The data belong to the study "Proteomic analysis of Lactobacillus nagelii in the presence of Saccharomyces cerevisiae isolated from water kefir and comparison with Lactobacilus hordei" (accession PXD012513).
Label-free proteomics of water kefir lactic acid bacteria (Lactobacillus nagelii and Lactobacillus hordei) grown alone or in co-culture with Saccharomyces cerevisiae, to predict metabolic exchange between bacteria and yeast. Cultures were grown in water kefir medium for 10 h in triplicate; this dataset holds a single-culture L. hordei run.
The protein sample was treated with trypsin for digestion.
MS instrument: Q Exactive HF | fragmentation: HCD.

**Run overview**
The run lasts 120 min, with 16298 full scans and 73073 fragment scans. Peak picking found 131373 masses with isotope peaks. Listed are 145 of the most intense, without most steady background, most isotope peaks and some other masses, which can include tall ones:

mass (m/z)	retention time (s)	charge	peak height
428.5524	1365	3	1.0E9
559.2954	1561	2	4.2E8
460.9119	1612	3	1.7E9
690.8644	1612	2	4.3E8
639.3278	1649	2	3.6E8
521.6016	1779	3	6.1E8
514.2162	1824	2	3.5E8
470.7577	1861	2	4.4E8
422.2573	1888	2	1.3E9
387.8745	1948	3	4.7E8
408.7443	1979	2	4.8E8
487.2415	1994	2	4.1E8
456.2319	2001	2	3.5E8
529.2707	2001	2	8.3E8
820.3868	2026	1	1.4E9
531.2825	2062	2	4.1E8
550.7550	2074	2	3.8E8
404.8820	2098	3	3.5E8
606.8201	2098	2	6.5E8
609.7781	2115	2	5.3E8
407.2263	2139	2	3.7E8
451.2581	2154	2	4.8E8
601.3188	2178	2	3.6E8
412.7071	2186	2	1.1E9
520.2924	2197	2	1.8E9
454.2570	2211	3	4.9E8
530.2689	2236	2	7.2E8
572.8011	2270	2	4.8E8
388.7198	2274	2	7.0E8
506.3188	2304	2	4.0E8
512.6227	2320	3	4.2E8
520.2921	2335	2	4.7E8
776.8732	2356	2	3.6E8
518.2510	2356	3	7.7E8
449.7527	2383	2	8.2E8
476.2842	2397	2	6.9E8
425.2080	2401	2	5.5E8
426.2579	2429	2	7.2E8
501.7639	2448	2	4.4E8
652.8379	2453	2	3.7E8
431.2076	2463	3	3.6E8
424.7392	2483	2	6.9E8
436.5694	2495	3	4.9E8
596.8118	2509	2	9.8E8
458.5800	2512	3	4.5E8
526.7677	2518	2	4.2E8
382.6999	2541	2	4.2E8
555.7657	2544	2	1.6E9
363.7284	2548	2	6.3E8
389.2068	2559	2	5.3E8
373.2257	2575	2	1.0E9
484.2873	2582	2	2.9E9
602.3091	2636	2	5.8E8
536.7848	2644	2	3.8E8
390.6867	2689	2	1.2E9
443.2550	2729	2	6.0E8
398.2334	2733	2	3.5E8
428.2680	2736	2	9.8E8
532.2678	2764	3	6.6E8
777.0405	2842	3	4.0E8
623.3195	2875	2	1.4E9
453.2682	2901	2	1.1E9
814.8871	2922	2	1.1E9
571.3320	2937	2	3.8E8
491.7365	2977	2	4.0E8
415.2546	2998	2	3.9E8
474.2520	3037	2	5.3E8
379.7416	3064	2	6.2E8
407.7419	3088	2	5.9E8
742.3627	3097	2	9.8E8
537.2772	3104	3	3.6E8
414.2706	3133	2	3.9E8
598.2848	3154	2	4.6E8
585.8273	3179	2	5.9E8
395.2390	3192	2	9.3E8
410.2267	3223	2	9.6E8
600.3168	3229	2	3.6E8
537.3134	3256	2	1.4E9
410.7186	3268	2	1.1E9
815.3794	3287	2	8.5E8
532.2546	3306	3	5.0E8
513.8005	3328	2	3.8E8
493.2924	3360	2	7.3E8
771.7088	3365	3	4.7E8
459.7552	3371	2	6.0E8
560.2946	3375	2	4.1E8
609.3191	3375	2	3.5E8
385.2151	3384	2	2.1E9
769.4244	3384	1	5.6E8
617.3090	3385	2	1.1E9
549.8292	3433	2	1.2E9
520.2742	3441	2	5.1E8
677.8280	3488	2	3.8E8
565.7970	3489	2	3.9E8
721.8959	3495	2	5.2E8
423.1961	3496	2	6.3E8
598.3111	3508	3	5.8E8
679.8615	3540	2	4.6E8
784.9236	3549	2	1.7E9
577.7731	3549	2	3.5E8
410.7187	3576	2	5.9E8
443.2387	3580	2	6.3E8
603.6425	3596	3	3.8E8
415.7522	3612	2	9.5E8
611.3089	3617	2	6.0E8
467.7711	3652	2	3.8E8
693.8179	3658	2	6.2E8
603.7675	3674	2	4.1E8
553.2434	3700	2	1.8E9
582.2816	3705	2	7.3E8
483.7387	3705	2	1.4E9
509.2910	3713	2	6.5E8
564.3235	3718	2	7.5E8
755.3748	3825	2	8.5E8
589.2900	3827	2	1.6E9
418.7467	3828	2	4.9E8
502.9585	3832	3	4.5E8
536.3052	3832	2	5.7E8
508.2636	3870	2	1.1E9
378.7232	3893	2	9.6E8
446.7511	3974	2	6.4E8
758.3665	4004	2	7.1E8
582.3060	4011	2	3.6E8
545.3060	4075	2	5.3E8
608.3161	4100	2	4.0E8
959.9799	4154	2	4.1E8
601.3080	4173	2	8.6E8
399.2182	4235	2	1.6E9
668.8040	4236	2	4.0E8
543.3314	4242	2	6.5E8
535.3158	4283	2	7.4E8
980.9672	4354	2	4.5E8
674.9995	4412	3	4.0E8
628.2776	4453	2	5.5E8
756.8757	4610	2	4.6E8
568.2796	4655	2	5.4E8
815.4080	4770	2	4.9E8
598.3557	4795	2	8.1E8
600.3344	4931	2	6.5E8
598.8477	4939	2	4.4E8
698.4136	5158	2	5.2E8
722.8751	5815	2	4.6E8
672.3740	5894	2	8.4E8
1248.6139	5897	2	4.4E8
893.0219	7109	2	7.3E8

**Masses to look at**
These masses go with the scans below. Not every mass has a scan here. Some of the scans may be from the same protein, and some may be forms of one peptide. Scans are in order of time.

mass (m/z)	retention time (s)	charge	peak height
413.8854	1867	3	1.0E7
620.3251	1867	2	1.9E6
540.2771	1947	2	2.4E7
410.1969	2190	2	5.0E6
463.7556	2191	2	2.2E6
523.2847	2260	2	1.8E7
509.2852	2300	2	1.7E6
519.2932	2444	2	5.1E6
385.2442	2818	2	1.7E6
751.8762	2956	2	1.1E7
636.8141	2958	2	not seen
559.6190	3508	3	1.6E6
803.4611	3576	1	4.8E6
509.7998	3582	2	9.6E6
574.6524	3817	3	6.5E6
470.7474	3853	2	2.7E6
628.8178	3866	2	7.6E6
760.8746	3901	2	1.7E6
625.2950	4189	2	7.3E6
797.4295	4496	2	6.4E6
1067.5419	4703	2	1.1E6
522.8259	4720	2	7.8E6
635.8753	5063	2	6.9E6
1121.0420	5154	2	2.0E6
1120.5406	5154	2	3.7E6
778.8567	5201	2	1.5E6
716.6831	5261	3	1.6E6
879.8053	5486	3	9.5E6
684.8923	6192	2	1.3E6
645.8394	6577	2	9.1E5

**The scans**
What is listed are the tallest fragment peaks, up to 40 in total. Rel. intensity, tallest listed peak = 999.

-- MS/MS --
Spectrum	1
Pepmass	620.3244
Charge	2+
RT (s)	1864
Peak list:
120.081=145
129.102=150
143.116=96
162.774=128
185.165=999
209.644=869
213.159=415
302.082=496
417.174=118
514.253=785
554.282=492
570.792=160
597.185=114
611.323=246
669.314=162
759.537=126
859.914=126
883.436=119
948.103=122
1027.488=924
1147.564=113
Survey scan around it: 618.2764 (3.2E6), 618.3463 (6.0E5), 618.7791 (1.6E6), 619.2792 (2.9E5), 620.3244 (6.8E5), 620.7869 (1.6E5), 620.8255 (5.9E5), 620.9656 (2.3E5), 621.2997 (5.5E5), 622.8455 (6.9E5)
Annotation:
mz,ion
185.165,a2
1027.488,y9
514.253,y9²⁺
554.282,y4
213.159,b2
611.323,prec-H2O²⁺
669.314,y5
570.792,y10²⁺
883.436,y7
Putative peptide: VLSGTLDHQNR
P(correct): 99%
From: Alkaline phosphatase (BSQ49_04180, A0A3Q8CBU0, Liquorilactobacillus hordei)

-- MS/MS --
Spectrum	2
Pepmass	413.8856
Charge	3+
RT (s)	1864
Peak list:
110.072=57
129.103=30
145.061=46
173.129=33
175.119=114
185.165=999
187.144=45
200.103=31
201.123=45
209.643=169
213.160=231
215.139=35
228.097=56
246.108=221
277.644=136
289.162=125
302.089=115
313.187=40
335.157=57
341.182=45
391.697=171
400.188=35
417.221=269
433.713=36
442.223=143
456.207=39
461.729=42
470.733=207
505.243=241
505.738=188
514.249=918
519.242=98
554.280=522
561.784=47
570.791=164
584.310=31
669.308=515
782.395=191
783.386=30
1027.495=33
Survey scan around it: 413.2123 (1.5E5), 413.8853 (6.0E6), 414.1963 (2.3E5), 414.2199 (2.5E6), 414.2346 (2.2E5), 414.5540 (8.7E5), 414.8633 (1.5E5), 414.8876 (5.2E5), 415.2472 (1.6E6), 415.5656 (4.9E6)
The same neutral mass as scan 1, in a different charge state and at about the same time. Recurring here: that scan's b2, y4, y5, y9, y9²⁺ and y10²⁺.
Annotation:
mz,ion
185.165,a2
514.249,y9²⁺
554.280,y4
669.308,y5
417.221,y3
505.243,y9-H2O²⁺
213.160,b2
246.108,SGT internal
470.733,y8²⁺
782.395,y6
505.738,y9-NH3²⁺
391.697,y6²⁺
570.791,y10²⁺
442.223,y7²⁺
277.644,y4²⁺
289.162,y2
175.119,y1
335.157,y5²⁺
110.072,Imm-H
228.097,SGT-H2O internal
561.784,y10-H2O²⁺
145.061,SG internal
201.123,LS internal
187.144,TL-CO internal
461.729,y8-H2O²⁺
433.713,y7-NH3²⁺
215.139,TL internal
173.129,LS-CO internal
1027.495,y9
Putative peptide: VLSGTLDHQNR
P(correct): 99%
From: Alkaline phosphatase (BSQ49_04180, A0A3Q8CBU0, Liquorilactobacillus hordei)

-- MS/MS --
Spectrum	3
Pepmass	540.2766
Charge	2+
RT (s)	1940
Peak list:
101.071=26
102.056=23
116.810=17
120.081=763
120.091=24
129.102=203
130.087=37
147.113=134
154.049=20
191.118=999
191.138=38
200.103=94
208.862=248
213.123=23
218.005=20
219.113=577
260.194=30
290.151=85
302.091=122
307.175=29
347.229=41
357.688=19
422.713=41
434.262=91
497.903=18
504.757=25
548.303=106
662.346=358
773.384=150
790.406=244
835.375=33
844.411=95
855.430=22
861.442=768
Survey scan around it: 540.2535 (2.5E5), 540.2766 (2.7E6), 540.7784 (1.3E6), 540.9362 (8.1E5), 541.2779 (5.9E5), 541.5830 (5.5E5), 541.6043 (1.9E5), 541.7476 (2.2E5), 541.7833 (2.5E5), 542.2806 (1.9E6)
Annotation:
mz,ion
191.118,a2
861.442,y8
120.081,Imm-F
219.113,b2
662.346,y6
790.406,y7
129.102,y1-H2O
773.384,y7-NH3
147.113,y1
548.303,y5
844.411,y8-NH3
200.103,AQ internal
434.262,y4
290.151,b3
347.229,y3
422.713,y8-NH3²⁺
130.087,y1-NH3
260.194,y2
101.071,Imm-Q
504.757,y9²⁺
Putative peptide: AFAQNNSSLK
P(correct): 99%
From: ABC transporter permease (BSQ49_07810, A0A3S6QV14, Liquorilactobacillus hordei)

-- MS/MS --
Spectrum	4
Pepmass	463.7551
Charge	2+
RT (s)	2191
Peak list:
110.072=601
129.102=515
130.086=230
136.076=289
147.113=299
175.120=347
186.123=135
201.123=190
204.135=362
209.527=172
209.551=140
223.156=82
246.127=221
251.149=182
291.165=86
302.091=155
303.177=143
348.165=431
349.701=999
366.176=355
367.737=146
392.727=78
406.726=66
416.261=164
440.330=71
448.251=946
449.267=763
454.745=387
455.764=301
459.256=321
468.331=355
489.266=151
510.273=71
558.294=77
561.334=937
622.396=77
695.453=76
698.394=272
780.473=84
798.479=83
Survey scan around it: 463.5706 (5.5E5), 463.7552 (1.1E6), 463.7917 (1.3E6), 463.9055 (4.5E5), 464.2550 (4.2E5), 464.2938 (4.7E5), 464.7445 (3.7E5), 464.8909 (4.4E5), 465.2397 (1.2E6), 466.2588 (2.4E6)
Annotation:
mz,ion
349.701,y6²⁺
448.251,y4
561.334,y5
110.072,Imm-H
348.165,b3-H2O
366.176,b3
175.120,y1
698.394,y6
201.123,a2
251.149,HL internal
223.156,HL-CO internal
Putative peptide: EVHLSVSR
P(correct): 99%
From: Signal transduction histidine-protein kinase ArlS (BSQ49_07225, A0A3S6QUV7, Liquorilactobacillus hordei)

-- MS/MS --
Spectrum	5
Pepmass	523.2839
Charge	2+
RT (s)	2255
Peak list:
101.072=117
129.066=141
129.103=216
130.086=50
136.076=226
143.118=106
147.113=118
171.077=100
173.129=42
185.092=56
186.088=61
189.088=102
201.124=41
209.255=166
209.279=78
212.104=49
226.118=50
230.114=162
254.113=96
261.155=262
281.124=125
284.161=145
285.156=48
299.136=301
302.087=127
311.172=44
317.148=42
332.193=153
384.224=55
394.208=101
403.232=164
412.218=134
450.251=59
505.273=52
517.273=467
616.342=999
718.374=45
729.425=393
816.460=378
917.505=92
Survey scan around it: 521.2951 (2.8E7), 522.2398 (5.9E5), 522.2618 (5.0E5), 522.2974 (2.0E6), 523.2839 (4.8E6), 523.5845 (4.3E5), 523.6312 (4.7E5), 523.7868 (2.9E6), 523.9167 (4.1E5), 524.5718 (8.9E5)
Annotation:
mz,ion
616.342,y6
517.273,y5
729.425,y7
816.460,y8
299.136,b4-H2O
261.155,y2
129.103,y1-H2O
403.232,y4
230.114,b3
332.193,y3
129.066,b2
412.218,b5-H2O
147.113,y1
101.072,a2
189.088,TS internal
171.077,TS-H2O internal
917.505,y9
186.088,NA internal
450.251,y9-H2O²⁺
130.086,y1-NH3
212.104,b3-H2O
285.156,VNA internal
173.129,SL-CO internal
317.148,b4
201.124,SL internal
Putative peptide: GATSLVNAANK
P(correct): 99%
From: ABC transporter permease (BSQ49_07810, A0A3S6QV14, Liquorilactobacillus hordei)

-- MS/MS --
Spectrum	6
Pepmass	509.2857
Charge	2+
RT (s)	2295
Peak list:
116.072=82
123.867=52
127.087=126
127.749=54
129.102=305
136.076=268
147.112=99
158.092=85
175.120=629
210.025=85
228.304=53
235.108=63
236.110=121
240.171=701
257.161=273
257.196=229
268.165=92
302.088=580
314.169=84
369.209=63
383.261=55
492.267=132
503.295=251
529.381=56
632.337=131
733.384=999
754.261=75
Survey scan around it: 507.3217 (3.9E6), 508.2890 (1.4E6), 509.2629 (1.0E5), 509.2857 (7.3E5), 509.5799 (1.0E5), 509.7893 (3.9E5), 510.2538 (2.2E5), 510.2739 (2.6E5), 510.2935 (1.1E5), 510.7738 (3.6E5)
Annotation: none made
Putative peptide: not identified

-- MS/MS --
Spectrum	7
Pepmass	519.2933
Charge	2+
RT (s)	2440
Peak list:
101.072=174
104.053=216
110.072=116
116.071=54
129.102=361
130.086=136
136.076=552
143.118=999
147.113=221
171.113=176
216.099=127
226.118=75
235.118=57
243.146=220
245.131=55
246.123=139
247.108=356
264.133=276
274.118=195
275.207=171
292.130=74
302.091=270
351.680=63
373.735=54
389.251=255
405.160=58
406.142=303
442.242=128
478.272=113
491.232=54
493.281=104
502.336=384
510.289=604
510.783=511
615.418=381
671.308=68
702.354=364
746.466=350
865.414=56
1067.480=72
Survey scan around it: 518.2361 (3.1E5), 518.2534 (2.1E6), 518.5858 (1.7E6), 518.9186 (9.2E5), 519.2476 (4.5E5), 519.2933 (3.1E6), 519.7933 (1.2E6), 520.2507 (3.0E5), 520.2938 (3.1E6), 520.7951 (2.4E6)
Annotation:
mz,ion
510.289,prec-H2O²⁺
136.076,Imm-Y
510.783,prec-NH3²⁺
502.336,y4
615.418,y5
129.102,y1-H2O
746.466,y6
406.142,b3-NH3
264.133,a2
389.251,y3
147.113,y1
243.146,NK internal
104.053,Imm-M
274.118,b2-H2O
101.072,a1
275.207,y2
130.086,y1-NH3
292.130,b2
405.160,b3-H2O
245.131,ML internal
373.735,y6²⁺
Putative peptide: QYMLINKK
P(correct): 99%
From: ABC transporter permease (BSQ49_07810, A0A3S6QV14, Liquorilactobacillus hordei)

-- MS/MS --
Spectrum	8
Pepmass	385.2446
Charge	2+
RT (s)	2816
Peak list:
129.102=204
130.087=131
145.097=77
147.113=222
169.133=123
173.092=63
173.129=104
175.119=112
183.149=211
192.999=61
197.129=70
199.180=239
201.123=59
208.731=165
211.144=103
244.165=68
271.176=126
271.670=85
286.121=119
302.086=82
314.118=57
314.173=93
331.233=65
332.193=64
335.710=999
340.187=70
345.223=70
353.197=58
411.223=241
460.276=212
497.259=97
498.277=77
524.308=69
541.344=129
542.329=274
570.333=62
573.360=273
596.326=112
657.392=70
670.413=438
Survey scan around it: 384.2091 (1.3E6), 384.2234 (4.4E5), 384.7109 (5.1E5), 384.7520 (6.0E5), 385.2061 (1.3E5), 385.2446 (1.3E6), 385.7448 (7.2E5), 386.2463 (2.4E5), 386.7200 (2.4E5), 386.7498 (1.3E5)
Annotation:
mz,ion
335.710,y6²⁺
670.413,y6
573.360,y5
411.223,PIEA internal
147.113,y1
460.276,y4
183.149,PI-CO internal
129.102,y1-H2O
130.087,y1-NH3
169.133,a2
211.144,PI internal
314.173,IEA internal
197.129,b2
340.187,PIE internal
524.308,PIEAI internal
331.233,y3
Putative peptide: VPIEAIK
P(correct): 99%
From: Signal transduction histidine-protein kinase ArlS (BSQ49_07225, A0A3S6QUV7, Liquorilactobacillus hordei)

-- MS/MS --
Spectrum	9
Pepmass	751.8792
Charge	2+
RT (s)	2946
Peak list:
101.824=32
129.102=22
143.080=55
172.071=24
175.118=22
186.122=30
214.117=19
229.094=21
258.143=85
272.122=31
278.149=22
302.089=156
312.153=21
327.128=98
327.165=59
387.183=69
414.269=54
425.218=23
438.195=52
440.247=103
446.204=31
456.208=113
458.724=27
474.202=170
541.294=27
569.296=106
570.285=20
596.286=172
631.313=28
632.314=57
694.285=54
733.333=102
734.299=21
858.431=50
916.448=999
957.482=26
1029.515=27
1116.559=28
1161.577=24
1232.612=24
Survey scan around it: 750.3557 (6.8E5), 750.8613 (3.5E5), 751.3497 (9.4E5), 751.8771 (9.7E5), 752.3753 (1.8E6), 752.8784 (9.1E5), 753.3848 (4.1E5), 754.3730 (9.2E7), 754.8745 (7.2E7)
Annotation:
mz,ion
916.448,y9
456.208,b5-H2O
569.296,b6-H2O
258.143,b3
387.183,b4
143.080,AA internal
272.122,EAA internal
1116.559,y11
458.724,y9²⁺
1029.515,y10
175.118,y1
Putative peptide: SGIESIPSGQTEAAR
P(correct): 90%
From: ABC transporter permease (BSQ49_07810, A0A3S6QV14, Liquorilactobacillus hordei)

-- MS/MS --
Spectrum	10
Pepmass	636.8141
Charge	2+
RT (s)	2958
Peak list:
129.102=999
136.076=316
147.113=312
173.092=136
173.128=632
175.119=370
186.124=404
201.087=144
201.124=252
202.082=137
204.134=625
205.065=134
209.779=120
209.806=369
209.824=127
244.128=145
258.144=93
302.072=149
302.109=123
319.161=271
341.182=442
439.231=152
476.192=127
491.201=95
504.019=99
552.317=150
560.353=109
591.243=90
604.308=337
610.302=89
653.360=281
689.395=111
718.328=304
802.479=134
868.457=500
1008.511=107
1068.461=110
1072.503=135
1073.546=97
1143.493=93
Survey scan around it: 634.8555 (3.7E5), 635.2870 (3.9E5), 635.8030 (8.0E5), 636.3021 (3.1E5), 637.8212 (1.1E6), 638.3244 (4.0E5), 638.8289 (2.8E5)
Annotation:
mz,ion
173.128,a2
868.457,y7
341.182,b4-CH4SO
175.119,y1
136.076,Imm-Y
653.360,y5
201.124,b2
439.231,y3
552.317,y4
1072.503,y9
1008.511,y9-CH4SO
258.144,b3
Putative peptide: SLGM(+15.99)SQTLTYR
P(correct): 99%
From: ABC transporter permease (BSQ49_07810, A0A3S6QV14, Liquorilactobacillus hordei)

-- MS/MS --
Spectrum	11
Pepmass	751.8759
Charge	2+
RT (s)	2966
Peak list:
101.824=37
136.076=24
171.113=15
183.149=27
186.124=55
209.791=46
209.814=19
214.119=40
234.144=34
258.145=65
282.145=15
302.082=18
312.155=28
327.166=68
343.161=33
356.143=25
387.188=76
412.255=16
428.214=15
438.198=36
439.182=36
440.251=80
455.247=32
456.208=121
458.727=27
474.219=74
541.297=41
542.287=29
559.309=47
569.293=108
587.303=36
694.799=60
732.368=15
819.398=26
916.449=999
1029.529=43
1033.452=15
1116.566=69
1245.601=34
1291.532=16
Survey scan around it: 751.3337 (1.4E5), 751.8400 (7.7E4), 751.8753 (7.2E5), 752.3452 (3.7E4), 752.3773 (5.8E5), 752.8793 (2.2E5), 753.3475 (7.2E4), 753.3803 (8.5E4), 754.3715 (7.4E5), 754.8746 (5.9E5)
The same precursor as scan 9 and at about the same time. Recurring here: scan 9's b3, b4, y9, y9²⁺, y10 and y11.
Annotation:
mz,ion
916.449,y9
456.208,b5-H2O
569.293,b6-H2O
387.188,b4
474.219,b5
1116.566,y11
258.145,b3
559.309,a6
1029.529,y10
587.303,b6
1245.601,y12
458.727,y9²⁺
819.398,y8
732.368,y7
171.113,GI internal
Putative peptide: SGIESIPSGQTEAAR
P(correct): 90%
From: ABC transporter permease (BSQ49_07810, A0A3S6QV14, Liquorilactobacillus hordei)

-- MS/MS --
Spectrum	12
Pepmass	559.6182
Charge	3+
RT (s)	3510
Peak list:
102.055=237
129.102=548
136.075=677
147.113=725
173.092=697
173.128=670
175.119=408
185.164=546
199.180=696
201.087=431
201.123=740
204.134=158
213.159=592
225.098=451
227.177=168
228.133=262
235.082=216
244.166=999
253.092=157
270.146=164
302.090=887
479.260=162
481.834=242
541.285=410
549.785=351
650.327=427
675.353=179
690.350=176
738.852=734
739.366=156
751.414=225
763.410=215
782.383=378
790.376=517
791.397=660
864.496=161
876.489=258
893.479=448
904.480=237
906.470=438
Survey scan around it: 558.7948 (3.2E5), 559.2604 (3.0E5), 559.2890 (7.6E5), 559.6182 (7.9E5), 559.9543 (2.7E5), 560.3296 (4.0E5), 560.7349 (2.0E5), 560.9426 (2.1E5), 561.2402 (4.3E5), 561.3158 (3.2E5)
Annotation:
mz,ion
201.123,b2
173.128,a2
791.397,y7
175.119,y1
782.383,y14²⁺
904.480,y8
102.055,Imm-E
690.350,y6
270.146,b3-H2O
Putative peptide: LSSLENELTNDSAKR
P(correct): 90%
From: Signal transduction histidine-protein kinase ArlS (BSQ49_07225, A0A3S6QUV7, Liquorilactobacillus hordei)
Probable second peptide in the scan: LLNDGHLIPK [z=2] - y1 147.113, b2 227.177, y2 244.166, b6 650.327, b7 763.410, b8 876.489, y8 893.479

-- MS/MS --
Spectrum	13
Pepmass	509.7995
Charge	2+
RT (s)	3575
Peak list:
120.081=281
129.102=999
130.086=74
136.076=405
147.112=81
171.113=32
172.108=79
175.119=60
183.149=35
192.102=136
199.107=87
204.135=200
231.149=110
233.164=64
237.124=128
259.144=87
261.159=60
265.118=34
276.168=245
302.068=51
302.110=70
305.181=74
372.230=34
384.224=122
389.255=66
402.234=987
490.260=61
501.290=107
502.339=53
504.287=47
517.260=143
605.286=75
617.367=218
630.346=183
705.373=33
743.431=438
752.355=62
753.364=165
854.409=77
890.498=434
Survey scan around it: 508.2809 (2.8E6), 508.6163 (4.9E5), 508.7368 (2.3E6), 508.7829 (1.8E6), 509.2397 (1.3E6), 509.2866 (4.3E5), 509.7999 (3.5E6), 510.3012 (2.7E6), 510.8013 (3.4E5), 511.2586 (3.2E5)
Annotation:
mz,ion
129.102,y1-H2O
890.498,y9
204.135,y2
501.290,prec-NH3²⁺
147.112,y1
130.086,y1-NH3
Putative peptide: KASASKEIGK
P(correct): 45%
From: Glutamine sensor PIB2 (PIB2, P53191, Saccharomyces cerevisiae), if the peptide is right

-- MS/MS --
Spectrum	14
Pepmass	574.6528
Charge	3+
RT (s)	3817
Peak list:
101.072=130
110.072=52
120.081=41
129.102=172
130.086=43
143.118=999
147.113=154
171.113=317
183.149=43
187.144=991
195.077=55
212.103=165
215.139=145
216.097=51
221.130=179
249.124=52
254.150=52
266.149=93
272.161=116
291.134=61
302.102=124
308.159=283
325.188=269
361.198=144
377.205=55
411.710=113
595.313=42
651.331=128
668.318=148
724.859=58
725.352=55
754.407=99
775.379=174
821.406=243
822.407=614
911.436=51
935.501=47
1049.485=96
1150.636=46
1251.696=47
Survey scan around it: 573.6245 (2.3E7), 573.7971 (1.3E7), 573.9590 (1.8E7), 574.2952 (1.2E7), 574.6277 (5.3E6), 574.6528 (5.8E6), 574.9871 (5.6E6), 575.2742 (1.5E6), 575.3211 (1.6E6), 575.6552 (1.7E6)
Annotation:
mz,ion
187.144,a2
325.188,b4-H2O
129.102,y1-H2O
147.113,y1
215.139,b2
101.072,Imm-Q
272.161,b3
754.407,y14²⁺
254.150,b3-H2O
1251.696,y11
130.086,y1-NH3
Putative peptide: TIGAQTGSLQYDLVKK
P(correct): 90%
From: ABC transporter permease (BSQ49_07810, A0A3S6QV14, Liquorilactobacillus hordei)

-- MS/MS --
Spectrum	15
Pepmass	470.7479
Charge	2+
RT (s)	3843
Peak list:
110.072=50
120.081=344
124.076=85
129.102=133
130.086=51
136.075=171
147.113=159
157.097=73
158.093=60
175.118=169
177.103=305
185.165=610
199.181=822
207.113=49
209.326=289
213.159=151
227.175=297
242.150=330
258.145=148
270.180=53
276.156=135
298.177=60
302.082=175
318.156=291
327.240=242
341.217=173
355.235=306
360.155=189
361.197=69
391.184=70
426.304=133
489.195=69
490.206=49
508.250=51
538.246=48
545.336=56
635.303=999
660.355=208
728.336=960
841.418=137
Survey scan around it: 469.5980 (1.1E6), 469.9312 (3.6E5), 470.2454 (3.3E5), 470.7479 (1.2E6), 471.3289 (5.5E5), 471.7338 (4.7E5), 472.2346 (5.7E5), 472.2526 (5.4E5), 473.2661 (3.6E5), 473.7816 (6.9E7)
Annotation:
mz,ion
728.336,y6
185.165,a2
120.081,Imm-F
136.075,Imm-Y
175.118,y1
213.159,b2
841.418,y7
158.093,y1-NH3
270.180,b3
508.250,y4
Putative peptide: VLGYFEGR
P(correct): 99%
From: ABC transporter permease (BSQ49_07810, A0A3S6QV14, Liquorilactobacillus hordei)

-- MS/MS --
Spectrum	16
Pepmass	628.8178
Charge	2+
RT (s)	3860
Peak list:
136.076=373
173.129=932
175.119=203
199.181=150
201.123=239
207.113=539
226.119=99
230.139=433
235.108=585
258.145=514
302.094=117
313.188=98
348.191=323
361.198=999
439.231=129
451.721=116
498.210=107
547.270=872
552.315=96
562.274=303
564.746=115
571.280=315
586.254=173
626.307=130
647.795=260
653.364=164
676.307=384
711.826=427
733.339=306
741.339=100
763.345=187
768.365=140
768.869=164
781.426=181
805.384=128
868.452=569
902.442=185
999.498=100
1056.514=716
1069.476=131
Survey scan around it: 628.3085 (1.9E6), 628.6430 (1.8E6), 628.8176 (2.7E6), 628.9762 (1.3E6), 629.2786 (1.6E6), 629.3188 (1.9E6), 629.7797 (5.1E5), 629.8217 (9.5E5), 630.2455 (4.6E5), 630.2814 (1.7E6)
Relative to scan 10, this peptide measures about 15.99 Da lighter. The peaks in common include that scan's b2, b3, y1, y3, y4, y5 and y7. Shifted by that mass: scan 10's y9 to 1056.514.
Annotation:
mz,ion
173.129,a2
1056.514,y9
868.452,y7
258.145,b3
136.076,Imm-Y
201.123,b2
175.119,y1
781.426,y6
653.364,y5
439.231,y3
999.498,y8
552.315,y4
Putative peptide: SLGMSQTLTYR
P(correct): 99%
From: ABC transporter permease (BSQ49_07810, A0A3S6QV14, Liquorilactobacillus hordei)

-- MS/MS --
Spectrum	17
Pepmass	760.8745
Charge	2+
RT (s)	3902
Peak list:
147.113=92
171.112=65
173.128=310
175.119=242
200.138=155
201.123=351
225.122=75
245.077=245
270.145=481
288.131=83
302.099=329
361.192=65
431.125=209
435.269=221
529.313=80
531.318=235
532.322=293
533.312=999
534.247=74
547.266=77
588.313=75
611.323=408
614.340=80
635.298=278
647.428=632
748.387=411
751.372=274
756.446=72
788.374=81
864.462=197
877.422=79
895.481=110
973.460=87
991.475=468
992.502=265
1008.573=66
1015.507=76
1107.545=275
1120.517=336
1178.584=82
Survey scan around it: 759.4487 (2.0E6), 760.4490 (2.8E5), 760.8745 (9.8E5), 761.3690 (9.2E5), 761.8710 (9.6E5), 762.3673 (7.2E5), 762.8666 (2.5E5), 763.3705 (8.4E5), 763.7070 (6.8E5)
Compared with scan 12, the neutral mass is about 156.10 Da lighter. Shared peaks include that scan's b2. Moved by the same mass: that scan's y6 to 534.247 (y5 here), y7 to 635.298 (y6 here), y8 to 748.387 (y7 here).
Annotation:
mz,ion
270.145,b3-H2O
991.475,y9
748.387,y7
201.123,b2
1120.517,y10
173.128,a2
635.298,y6
200.138,y2-H2O
147.113,y1
973.460,y9-H2O
877.422,y8
534.247,y5
Putative peptide: LSSLENELTNDSAK
P(correct): 99%
From: Signal transduction histidine-protein kinase ArlS (BSQ49_07225, A0A3S6QUV7, Liquorilactobacillus hordei)

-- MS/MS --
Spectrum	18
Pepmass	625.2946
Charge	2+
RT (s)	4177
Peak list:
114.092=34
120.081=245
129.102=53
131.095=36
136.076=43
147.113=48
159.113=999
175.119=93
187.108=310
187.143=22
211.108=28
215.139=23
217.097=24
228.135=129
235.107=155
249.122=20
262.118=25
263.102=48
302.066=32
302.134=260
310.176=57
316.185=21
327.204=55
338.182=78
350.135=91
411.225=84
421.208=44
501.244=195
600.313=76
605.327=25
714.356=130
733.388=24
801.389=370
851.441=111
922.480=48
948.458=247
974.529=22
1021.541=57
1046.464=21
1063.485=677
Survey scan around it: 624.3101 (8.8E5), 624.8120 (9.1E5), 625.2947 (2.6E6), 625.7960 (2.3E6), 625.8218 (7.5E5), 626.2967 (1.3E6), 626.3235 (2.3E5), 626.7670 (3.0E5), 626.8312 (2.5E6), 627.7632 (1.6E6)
Annotation:
mz,ion
159.113,a2
1063.485,y8
801.389,y6
187.108,b2
302.134,b3
948.458,y7
120.081,Imm-F
501.244,y3
235.107,FS internal
714.356,y5
175.119,y1
350.135,DFS internal
338.182,y2
600.313,y4
263.102,DF internal
136.076,Imm-Y
217.097,FS-H2O internal
1046.464,y8-NH3
Putative peptide: SVDFSNVYYR
P(correct): 99%
From: ABC transporter permease (BSQ49_07810, A0A3S6QV14, Liquorilactobacillus hordei)

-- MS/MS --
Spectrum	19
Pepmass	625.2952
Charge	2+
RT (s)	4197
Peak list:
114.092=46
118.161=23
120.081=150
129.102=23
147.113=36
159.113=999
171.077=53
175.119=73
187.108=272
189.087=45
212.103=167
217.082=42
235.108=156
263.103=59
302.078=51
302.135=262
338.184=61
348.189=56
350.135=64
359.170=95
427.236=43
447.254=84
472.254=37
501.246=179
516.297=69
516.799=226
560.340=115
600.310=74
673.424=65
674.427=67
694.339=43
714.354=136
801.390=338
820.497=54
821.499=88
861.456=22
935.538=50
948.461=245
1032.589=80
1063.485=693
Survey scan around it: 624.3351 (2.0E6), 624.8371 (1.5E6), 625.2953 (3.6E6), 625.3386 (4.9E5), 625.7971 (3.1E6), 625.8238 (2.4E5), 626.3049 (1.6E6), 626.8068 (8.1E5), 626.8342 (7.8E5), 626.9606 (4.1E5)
The same precursor as scan 18 and at about the same time. Recurring here: scan 18's y1, y2, y3, y4, y5, y6, y7 and y8.
Annotation:
mz,ion
159.113,a2
1063.485,y8
801.390,y6
187.108,b2
302.135,b3
948.461,y7
501.246,y3
235.108,FS internal
120.081,Imm-F
714.354,y5
600.310,y4
175.119,y1
350.135,DFS internal
338.184,y2
263.103,DF internal
Putative peptide: SVDFSNVYYR
P(correct): 99%
From: ABC transporter permease (BSQ49_07810, A0A3S6QV14, Liquorilactobacillus hordei)
Probable second peptide in the scan: TDPNFIIVNSK [z=2] - y1 147.113, b2 217.082, y3 348.189, y4 447.254, y5 560.340, y6 673.424, y7 820.497

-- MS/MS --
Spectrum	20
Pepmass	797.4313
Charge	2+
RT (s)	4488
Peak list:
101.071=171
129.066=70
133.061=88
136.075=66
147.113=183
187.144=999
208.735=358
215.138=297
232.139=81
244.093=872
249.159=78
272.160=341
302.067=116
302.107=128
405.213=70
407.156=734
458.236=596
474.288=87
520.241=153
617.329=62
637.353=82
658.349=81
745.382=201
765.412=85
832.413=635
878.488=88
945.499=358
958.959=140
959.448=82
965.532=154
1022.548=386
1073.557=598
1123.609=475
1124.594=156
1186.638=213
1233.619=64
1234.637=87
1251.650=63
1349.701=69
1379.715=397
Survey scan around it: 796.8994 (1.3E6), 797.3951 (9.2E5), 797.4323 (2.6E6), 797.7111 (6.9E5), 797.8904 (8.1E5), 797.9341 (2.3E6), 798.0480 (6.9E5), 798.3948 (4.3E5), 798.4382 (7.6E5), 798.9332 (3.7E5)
Relative to scan 14, the neutral mass is about 128.09 Da lighter. Shared peaks include that scan's b2, b3 and y1. Moved by the same mass: that scan's y11 to 1123.609 (y10 here).
Annotation:
mz,ion
187.144,a2
407.156,QYD internal
1123.609,y10
1379.715,y13
1022.548,y9
272.160,b3
215.138,b2
147.113,y1
101.071,Imm-Q
965.532,y8
520.241,LQYD internal
878.488,y7
474.288,y4
1234.637,y11-NH3
765.412,y6
637.353,y5
405.213,LQY internal
136.075,Imm-Y
1251.650,y11
617.329,y11-H2O²⁺
Putative peptide: TIGAQTGSLQYDLVK
P(correct): 90%
From: ABC transporter permease (BSQ49_07810, A0A3S6QV14, Liquorilactobacillus hordei)

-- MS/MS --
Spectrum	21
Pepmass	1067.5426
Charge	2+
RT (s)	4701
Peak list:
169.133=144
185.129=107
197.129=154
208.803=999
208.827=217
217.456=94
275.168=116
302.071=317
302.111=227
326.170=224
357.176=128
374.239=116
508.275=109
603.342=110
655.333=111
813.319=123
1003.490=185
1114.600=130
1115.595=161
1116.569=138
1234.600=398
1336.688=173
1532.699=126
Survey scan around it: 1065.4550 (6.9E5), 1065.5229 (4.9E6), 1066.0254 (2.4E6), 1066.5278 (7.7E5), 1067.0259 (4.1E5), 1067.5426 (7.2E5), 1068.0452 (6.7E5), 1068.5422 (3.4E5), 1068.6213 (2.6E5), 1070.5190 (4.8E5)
Annotation:
mz,ion
1234.600,y11
326.170,PVE internal
275.168,y2
374.239,y3
655.333,b6-H2O
603.342,y5
508.275,b5-H2O
Putative peptide: SLPVEFNINNSTNTTQVQK
P(correct): 60%
From: Signal transduction histidine-protein kinase ArlS (BSQ49_07225, A0A3S6QUV7, Liquorilactobacillus hordei), if the peptide is right

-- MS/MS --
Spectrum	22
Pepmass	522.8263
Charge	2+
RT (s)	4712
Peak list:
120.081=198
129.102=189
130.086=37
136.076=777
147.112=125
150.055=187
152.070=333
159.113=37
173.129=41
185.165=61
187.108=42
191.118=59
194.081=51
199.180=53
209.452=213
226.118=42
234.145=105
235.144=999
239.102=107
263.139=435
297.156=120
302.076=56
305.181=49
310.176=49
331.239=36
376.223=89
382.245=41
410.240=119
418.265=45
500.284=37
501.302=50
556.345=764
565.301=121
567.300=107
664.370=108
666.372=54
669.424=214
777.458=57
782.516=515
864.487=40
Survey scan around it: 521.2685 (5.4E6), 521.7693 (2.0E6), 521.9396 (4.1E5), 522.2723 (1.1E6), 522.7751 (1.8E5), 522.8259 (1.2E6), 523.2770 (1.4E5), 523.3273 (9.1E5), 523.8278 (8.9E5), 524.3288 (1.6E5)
Annotation:
mz,ion
235.144,a2
136.076,Imm-Y
556.345,y5
782.516,y7
263.139,b2
669.424,y6
129.102,y1-H2O
147.112,y1
297.156,PQA internal
410.240,IPQA internal
376.223,b3
226.118,PQ internal
130.086,y1-NH3
Putative peptide: YVIIPQALK
P(correct): 99%
From: ABC transporter permease (BSQ49_07810, A0A3S6QV14, Liquorilactobacillus hordei)

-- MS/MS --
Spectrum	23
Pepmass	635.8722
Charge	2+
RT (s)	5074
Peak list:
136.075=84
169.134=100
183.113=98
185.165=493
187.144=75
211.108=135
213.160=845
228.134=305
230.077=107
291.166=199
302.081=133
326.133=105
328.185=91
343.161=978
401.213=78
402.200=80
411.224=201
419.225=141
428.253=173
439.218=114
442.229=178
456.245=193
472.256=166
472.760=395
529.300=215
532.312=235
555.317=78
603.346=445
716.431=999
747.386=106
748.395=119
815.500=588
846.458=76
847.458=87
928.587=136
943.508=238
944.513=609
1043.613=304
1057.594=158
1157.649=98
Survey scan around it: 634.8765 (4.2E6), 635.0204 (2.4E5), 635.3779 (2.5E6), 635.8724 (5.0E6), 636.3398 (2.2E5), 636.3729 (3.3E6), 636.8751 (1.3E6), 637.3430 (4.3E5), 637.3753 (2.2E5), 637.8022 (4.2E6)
Annotation:
mz,ion
716.431,y7
343.161,b3
213.160,LV internal
815.500,y8
185.165,LV-CO internal
603.346,y6
228.134,b2
1043.613,y10
532.312,y5
291.166,y3
456.245,b4
442.229,NDLV internal
428.253,a4
419.225,y4
928.587,y9
211.108,b2-NH3
439.218,b4-NH3
230.077,ND internal
326.133,b3-NH3
1157.649,y11
328.185,DLV internal
402.200,y4-NH3
555.317,b5
401.213,y4-H2O
Putative peptide: LNDLVIALQSGK
P(correct): 99%
From: ABC transporter permease (BSQ49_07810, A0A3S6QV14, Liquorilactobacillus hordei)

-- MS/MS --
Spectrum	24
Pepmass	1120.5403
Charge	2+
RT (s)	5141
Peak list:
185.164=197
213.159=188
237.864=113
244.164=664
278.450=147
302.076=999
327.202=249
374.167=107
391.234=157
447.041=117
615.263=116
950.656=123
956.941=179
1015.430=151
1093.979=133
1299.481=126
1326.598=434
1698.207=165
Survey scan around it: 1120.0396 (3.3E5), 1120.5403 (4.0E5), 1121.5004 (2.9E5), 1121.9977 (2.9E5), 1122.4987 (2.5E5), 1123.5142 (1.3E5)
Annotation:
mz,ion
244.164,y2
1326.598,y13
327.202,b3
185.164,a2
213.159,b2
956.941,y18²⁺
391.234,y3
374.167,SQTG internal
Putative peptide: VINPEFNVDSSQTGSAMAFPK with an M+1 precursor
P(correct): 90%
From: ABC transporter permease (BSQ49_07810, A0A3S6QV14, Liquorilactobacillus hordei)

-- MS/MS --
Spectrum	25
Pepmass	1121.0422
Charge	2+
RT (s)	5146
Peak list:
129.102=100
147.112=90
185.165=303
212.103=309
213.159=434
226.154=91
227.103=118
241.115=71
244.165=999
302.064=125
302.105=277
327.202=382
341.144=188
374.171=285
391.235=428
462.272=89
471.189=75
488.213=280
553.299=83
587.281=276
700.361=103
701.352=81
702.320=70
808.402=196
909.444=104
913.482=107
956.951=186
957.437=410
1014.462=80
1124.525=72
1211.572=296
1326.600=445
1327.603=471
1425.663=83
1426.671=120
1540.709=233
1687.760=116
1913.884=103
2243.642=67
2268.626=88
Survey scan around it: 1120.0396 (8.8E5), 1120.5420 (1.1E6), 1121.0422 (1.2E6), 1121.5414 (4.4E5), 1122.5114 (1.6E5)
Annotation:
mz,ion
244.165,y2
1327.603,y13 isotope
1326.600,y13
213.159,b2
391.235,y3
957.437,y18²⁺
327.202,b3
212.103,NP internal
185.165,a2
1211.572,y12
374.171,PEF internal
488.213,NPEF internal
1540.709,y15
808.402,y8
341.144,NPE internal
1426.671,y14 isotope
227.103,PE internal
1687.760,y16
909.444,y9
700.361,b6
1913.884,y18
129.102,y1-H2O
226.154,y2-H2O
147.112,y1
462.272,y4
553.299,b5
1425.663,y14
1014.462,y19²⁺
1124.525,y11
Putative peptide: VINPEFN(+0.98)VDSSQTGSAMAFPK with an M+1 precursor
P(correct): 75%
Other possibilities: VINPEFNVDSSQTGSAMAFPK with an M+2 precursor 15%
The extra dalton could be deamidation or an isotope peak.
From: ABC transporter permease (BSQ49_07810, A0A3S6QV14, Liquorilactobacillus hordei)

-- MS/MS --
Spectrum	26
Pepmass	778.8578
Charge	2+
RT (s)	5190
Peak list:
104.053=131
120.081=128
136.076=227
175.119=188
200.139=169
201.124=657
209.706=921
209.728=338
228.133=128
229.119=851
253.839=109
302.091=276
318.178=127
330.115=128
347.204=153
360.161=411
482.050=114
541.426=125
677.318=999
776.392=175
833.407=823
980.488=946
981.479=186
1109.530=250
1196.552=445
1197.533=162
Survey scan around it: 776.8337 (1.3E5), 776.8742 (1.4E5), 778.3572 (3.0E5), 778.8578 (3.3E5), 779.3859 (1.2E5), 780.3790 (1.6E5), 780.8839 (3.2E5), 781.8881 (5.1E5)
Annotation:
mz,ion
677.318,y6
980.488,y9
229.119,b2
833.407,y8
201.124,a2
1196.552,y11
360.161,b3
1109.530,y10
175.119,y1
776.392,y7
347.204,y3
104.053,Imm-M
120.081,Imm-F
Putative peptide: DIMSEFGVSQDTAR with an M+1 precursor
P(correct): 99%
From: Alkaline phosphatase (BSQ49_04180, A0A3Q8CBU0, Liquorilactobacillus hordei)

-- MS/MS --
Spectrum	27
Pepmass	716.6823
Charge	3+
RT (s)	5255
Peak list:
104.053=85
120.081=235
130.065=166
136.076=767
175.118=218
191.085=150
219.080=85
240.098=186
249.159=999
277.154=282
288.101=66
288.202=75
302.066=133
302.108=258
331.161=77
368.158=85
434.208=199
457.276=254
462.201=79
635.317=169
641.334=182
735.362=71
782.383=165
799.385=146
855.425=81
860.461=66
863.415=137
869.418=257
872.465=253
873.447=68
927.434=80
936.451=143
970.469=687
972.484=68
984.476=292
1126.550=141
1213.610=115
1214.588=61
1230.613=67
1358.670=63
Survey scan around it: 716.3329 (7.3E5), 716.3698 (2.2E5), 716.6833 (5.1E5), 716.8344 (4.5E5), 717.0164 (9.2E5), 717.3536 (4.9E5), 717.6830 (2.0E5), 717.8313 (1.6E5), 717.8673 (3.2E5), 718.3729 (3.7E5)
Annotation:
mz,ion
249.159,a2
136.076,Imm-Y
984.476,y8
277.154,b2
120.081,Imm-F
175.118,y1
641.334,y5
799.385,y13-NH3²⁺
936.451,y15²⁺
863.415,y14-NH3²⁺
855.425,y7
927.434,y15-H2O²⁺
288.202,y2
735.362,y12-NH3²⁺
1230.613,y10
1358.670,y11
Putative peptide: YIEQQQQFVEDVSHELR
P(correct): 99%
From: Signal transduction histidine-protein kinase ArlS (BSQ49_07225, A0A3S6QUV7, Liquorilactobacillus hordei)
Probable second peptide in the scan: MSSGVTSFSELMR [z=2] - b2 219.080, b5 462.201, y5 635.317, y6 782.383, y7 869.418, y8 970.469, y10 1126.550

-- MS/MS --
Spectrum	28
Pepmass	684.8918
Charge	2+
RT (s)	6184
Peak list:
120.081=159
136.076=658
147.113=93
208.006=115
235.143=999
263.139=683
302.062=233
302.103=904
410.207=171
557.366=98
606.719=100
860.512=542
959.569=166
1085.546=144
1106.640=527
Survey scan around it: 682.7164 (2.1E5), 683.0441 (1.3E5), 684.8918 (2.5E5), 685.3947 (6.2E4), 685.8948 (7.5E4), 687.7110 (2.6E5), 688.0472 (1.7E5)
Annotation:
mz,ion
235.143,a2
263.139,b2
136.076,Imm-Y
860.512,y8
1106.640,y10
410.207,b3
959.569,y9
120.081,Imm-F
147.113,y1
Putative peptide: VYFVDASTILLK
P(correct): 90%
From: Alkaline phosphatase (BSQ49_04180, A0A3Q8CBU0, Liquorilactobacillus hordei)

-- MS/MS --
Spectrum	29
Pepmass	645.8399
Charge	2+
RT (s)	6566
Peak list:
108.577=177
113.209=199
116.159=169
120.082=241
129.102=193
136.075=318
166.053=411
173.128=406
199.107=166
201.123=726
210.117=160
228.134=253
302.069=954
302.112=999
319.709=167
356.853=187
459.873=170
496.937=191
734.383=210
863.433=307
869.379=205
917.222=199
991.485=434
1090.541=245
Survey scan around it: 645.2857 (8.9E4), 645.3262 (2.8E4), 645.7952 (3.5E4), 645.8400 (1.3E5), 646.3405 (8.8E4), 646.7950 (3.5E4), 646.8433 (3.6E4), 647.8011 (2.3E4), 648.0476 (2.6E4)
Annotation:
mz,ion
201.123,b2
991.485,y8
173.128,a2
863.433,y7
1090.541,y9
734.383,y6
Putative peptide: SLVQEMLDLSR
P(correct): 90%
From: Signal transduction histidine-protein kinase ArlS (BSQ49_07225, A0A3S6QUV7, Liquorilactobacillus hordei)

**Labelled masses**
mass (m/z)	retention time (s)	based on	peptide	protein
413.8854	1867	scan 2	VLSGTLDHQNR	Alkaline phosphatase (A0A3Q8CBU0)
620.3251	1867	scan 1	VLSGTLDHQNR	Alkaline phosphatase (A0A3Q8CBU0)
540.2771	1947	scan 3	AFAQNNSSLK	ABC transporter permease (A0A3S6QV14)
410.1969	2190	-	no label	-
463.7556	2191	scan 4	EVHLSVSR	Signal transduction histidine-protein kinase ArlS (A0A3S6QUV7)
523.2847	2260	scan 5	GATSLVNAANK	ABC transporter permease (A0A3S6QV14)
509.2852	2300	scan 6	no label	-
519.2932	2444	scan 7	QYMLINKK	ABC transporter permease (A0A3S6QV14)
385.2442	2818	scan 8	VPIEAIK	Signal transduction histidine-protein kinase ArlS (A0A3S6QUV7)
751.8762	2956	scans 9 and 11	SGIESIPSGQTEAAR	ABC transporter permease (A0A3S6QV14)
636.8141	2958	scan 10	SLGM(+15.99)SQTLTYR	ABC transporter permease (A0A3S6QV14)
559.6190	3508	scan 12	LSSLENELTNDSAKR	Signal transduction histidine-protein kinase ArlS (A0A3S6QUV7)
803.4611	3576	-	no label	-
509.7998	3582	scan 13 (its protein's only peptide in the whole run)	KASASKEIGK (only a guess)	PIB2, if the peptide is right (rests on one peptide)
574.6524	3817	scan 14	TIGAQTGSLQYDLVKK	ABC transporter permease (A0A3S6QV14)
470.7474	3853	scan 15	VLGYFEGR	ABC transporter permease (A0A3S6QV14)
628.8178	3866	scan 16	SLGMSQTLTYR	ABC transporter permease (A0A3S6QV14)
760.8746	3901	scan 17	LSSLENELTNDSAK	Signal transduction histidine-protein kinase ArlS (A0A3S6QUV7)
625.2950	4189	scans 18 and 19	SVDFSNVYYR	ABC transporter permease (A0A3S6QV14)
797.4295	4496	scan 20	TIGAQTGSLQYDLVK	ABC transporter permease (A0A3S6QV14)
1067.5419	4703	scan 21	SLPVEFNINNSTNTTQVQK (uncertain)	Signal transduction histidine-protein kinase ArlS (A0A3S6QUV7), if the peptide is right
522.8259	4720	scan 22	YVIIPQALK	ABC transporter permease (A0A3S6QV14)
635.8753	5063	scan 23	LNDLVIALQSGK	ABC transporter permease (A0A3S6QV14)
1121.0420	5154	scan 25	VINPEFN(+0.98)VDSSQTGSAMAFPK with an M+1 precursor (uncertain)	ABC transporter permease (A0A3S6QV14)
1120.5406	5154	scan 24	VINPEFNVDSSQTGSAMAFPK with an M+1 precursor	ABC transporter permease (A0A3S6QV14)
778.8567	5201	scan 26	DIMSEFGVSQDTAR with an M+1 precursor	Alkaline phosphatase (A0A3Q8CBU0)
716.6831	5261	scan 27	YIEQQQQFVEDVSHELR	Signal transduction histidine-protein kinase ArlS (A0A3S6QUV7)
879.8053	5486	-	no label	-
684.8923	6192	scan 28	VYFVDASTILLK	Alkaline phosphatase (A0A3Q8CBU0)
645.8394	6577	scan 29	SLVQEMLDLSR	Signal transduction histidine-protein kinase ArlS (A0A3S6QUV7)

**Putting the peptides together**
- Scans 1, 2, 26 and 28: 3 peptides of Alkaline phosphatase (BSQ49_04180, A0A3Q8CBU0, Liquorilactobacillus hordei). These scans cover residues 24-37, 95-106 and 138-148 of its 253 residues.
- Scans 3, 5, 7, 9, 10, 11, 14, 15, 16, 18, 19, 20, 22, 23, 24 and 25: 12 peptides of ABC transporter permease (BSQ49_07810, A0A3S6QV14, Liquorilactobacillus hordei). These scans cover residues 118-127, 130-137, 152-167, 180-191, 204-245, 378-412 and 475-482 of its 486 residues.
- Scans 4, 8, 12, 17, 27 and 29: 6 peptides of Signal transduction histidine-protein kinase ArlS (BSQ49_07225, A0A3S6QUV7, Liquorilactobacillus hordei). These scans cover residues 71-85, 248-254, 276-292, 332-342 and 416-423 of its 515 residues. Scan 21 may belong here too.